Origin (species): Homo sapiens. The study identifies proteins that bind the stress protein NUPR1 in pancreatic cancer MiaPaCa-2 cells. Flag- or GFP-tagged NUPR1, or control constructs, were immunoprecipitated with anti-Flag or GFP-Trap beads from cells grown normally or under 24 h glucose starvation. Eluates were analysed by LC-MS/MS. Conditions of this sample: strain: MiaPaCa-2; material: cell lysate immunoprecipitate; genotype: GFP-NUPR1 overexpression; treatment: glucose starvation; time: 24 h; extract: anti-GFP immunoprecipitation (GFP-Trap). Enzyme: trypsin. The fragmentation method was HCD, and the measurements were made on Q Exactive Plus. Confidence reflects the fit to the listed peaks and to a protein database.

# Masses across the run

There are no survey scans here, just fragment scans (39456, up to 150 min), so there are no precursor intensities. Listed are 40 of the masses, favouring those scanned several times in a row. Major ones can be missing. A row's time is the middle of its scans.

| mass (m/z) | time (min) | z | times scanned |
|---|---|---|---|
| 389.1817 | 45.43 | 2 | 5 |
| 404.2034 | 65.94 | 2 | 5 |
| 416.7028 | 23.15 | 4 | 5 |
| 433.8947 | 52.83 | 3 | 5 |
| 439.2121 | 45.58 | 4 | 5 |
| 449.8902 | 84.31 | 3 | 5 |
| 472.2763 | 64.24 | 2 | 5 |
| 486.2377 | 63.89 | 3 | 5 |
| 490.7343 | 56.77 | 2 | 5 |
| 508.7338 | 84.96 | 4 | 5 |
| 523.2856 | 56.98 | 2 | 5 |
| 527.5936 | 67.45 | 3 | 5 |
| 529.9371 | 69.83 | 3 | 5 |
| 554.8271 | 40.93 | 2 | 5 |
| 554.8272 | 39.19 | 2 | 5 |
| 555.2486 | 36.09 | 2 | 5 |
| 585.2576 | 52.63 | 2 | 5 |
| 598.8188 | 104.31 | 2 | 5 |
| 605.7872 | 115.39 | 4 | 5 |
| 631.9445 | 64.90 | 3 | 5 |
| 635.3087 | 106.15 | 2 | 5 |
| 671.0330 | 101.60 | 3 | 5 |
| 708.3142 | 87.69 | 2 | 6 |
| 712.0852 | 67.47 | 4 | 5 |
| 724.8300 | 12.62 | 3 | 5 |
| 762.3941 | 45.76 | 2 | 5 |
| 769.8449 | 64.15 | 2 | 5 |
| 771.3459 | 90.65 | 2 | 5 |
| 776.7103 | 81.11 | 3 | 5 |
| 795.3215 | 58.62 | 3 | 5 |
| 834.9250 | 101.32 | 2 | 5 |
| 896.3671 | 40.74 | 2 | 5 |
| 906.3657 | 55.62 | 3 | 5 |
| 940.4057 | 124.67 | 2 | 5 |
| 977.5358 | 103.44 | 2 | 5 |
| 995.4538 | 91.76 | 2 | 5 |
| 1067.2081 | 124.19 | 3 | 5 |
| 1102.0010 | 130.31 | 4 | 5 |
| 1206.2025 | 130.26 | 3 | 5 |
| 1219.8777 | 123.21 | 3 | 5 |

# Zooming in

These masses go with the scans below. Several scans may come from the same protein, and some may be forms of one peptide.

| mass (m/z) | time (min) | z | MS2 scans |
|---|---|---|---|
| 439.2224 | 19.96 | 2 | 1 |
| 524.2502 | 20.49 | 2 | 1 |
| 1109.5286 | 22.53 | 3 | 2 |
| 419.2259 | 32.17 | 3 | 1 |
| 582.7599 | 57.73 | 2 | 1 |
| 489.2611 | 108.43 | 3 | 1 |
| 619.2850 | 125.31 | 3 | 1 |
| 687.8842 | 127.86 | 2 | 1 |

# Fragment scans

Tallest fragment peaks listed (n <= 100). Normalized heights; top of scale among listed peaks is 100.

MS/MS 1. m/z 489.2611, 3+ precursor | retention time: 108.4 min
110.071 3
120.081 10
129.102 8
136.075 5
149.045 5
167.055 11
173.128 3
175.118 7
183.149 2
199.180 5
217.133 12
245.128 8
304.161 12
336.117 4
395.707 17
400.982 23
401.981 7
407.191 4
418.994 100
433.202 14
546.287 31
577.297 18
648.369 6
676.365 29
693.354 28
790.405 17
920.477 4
Best hit: KLYGDVPFIEER
ID confidence: 0.99
From: CTP synthase 2 (CTPS2, Q9NRF8)
Marked peaks:
immonium F 120.081
immonium Y 136.075
y1 175.118
int. PF-CO 217.133
int. PF 245.128
y2 304.161
int. YGD 336.117
y6++ 395.707
y3 433.202
y4 546.287
b5 577.297
a6 648.369
b6 676.365
y5 693.354
y6 790.405
b8 920.477

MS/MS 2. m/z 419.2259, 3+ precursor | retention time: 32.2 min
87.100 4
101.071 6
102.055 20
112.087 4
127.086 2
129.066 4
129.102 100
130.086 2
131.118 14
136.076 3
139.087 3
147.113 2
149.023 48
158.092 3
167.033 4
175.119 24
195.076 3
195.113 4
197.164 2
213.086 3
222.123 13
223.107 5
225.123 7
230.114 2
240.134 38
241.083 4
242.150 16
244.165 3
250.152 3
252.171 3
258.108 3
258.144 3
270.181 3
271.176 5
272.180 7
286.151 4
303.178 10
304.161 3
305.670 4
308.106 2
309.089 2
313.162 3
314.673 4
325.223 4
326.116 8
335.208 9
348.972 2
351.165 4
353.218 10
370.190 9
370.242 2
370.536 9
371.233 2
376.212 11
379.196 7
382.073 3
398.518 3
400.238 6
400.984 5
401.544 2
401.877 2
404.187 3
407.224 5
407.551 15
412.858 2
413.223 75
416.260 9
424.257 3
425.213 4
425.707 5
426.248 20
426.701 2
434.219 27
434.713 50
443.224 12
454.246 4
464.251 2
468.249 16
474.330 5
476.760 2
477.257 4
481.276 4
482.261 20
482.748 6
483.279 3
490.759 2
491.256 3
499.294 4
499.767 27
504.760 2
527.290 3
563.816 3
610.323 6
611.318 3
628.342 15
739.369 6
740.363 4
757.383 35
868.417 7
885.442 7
Best hit: KELQPDLEGAR
ID confidence: 0.75
Alternatives: none of these [0.25]
Marked peaks:
immonium Q 101.071
immonium E 102.055
immonium R-NH3 112.087
int. GA 129.066
y1-NH3 158.092
y1 175.119
int. PD 213.086
b2-H2O 240.134
int. LQ 242.150
int. EGA 258.108
b2 258.144
y3-NH3 286.151
y3 303.178
b3-H2O 353.218
y7-H2O++ 370.190
b3 371.233
y7++ 379.196
precursor-H2O+++ 413.223
y8-H2O++ 434.219
y8-NH3++ 434.713
y8++ 443.224
b8-H2O++ 468.249
b4-H2O 481.276
b4-NH3 482.261
y9-H2O++ 490.759
y9-NH3++ 491.256
y9++ 499.767
y5-H2O 527.290
y7-H2O 739.369
y7-NH3 740.363
y7 757.383
y8-NH3 868.417
y8 885.442

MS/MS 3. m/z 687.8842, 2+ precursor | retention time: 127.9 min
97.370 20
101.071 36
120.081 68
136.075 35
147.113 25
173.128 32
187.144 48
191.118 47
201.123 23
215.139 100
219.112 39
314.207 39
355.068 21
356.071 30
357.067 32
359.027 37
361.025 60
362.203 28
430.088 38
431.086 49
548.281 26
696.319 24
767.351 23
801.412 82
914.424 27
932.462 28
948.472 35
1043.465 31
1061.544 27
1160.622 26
Best hit: TLVLFPNIDAGSK
ID confidence: 0.99
From: Bifunctional UDP-N-acetylglucosamine 2-epimerase/N-acetylmannosamine kinase (GNE, Q9Y223)
Marked peaks:
immonium F 120.081
y1 147.113
a2 187.144
b2 215.139
b3 314.207
y4 362.203
y8 801.412
y9 948.472
y10 1061.544
y11 1160.622

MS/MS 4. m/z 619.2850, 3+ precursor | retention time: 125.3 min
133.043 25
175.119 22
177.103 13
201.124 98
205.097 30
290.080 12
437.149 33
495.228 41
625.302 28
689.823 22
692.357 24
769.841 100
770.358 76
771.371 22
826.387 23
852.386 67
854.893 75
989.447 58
Best hit: FGIC[Carbamidomethyl]EFLHC[Carbamidomethyl]SESTLR
ID confidence: 0.99
From: High affinity cAMP-specific and IBMX-insensitive 3',5'-cyclic phosphodiesterase 8A (PDE8A, O60658)
Marked peaks:
immonium C(cam) 133.043
y1 175.119
a2 177.103
b2 205.097
int. C[Carbamidomethyl]E 290.080
int. C[Carbamidomethyl]EF 437.149
y8++ 495.228
y10++ 625.302
y11++ 689.823
y6 692.357
y12++ 769.841
y13++ 826.387
y7 852.386
y14++ 854.893
y8 989.447

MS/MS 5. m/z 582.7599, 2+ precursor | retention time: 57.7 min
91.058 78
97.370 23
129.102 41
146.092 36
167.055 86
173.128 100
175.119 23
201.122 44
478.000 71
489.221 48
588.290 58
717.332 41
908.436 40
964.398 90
Best hit: SLSC[Carbamidomethyl]EVC[Carbamidomethyl]PGR
ID confidence: 0.99
From: Folliculin (FLCN, Q8NFG4)
Marked peaks:
a2 173.128
y1 175.119
b2 201.122
y4 489.221
y5 588.290
y6 717.332
y8 964.398

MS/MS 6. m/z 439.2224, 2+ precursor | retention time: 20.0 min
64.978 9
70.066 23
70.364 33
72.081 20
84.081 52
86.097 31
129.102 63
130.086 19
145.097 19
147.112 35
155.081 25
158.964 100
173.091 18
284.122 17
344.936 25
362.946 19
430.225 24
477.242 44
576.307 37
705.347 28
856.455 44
Best hit: ATEVSSQR
ID confidence: 0.90
From: High affinity cAMP-specific and IBMX-insensitive 3',5'-cyclic phosphodiesterase 8A (PDE8A, O60658)
Marked peaks:
immonium V 72.081
a2 145.097
b2-H2O 155.081
b2 173.091
b3-H2O 284.122
precursor-H2O++ 430.225
y4 477.242
y5 576.307
y6 705.347

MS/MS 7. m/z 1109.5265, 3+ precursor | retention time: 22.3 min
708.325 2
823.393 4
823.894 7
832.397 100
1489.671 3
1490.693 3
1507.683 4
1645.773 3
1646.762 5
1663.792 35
Best hit: HNYEC[Carbamidomethyl]LVYVQLPFMEDLRQYM[Oxidation]FSSLK
ID confidence: 0.35
Alternatives: HNYEC[Carbamidomethyl]LVYVQLPFM[Oxidation]EDLRQYMFSSLK [0.25]; none of these [0.40]
From: X-ray repair cross-complementing protein 5 (XRCC5, P13010), if the peptide is right
Marked peaks for the leading candidate:
b13-H2O++ 823.393
b13-NH3++ 823.894
b13++ 832.397
b23++ 1490.693
b13-H2O 1645.773
b13-NH3 1646.762
b13 1663.792

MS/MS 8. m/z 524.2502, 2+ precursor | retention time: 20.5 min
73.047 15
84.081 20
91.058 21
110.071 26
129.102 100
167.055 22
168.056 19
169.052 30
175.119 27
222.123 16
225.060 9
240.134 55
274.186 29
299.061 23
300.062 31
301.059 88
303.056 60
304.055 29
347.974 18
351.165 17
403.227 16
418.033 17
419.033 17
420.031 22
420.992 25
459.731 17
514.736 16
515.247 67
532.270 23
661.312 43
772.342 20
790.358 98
Best hit: EKEEEEVR
ID confidence: 0.99
From: DnaJ homolog subfamily C member 2 (DNAJC2, Q99543)
Marked peaks:
immonium K-NH3 84.081
y1 175.119
b2-H2O 240.134
y2 274.186
y3 403.227
y7++ 459.731
precursor-H2O++ 515.247
y4 532.270
y5 661.312
y6-H2O 772.342
y6 790.358

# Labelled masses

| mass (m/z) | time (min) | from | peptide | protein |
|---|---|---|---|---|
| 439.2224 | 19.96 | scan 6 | ATEVSSQR | PDE8A |
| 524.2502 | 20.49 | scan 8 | EKEEEEVR | DNAJC2 |
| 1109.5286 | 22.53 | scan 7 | HNYEC[Carbamidomethyl]LVYVQLPFMEDLRQYM[Oxidation]FSSLK (only a guess) | XRCC5, if the peptide is right |
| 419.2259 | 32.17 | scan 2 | KELQPDLEGAR (uncertain) | - |
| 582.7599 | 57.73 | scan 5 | SLSC[Carbamidomethyl]EVC[Carbamidomethyl]PGR | FLCN |
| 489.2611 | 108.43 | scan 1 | KLYGDVPFIEER | CTPS2 |
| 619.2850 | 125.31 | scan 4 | FGIC[Carbamidomethyl]EFLHC[Carbamidomethyl]SESTLR | PDE8A |
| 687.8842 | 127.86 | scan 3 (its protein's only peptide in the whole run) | TLVLFPNIDAGSK | GNE (rests on one peptide) |

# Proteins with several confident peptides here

- Scans 4 and 6: 2 peptides of High affinity cAMP-specific and IBMX-insensitive 3',5'-cyclic phosphodiesterase 8A (PDE8A, O60658). These scans cover residues 369-376 and 525-539 of its 829 residues.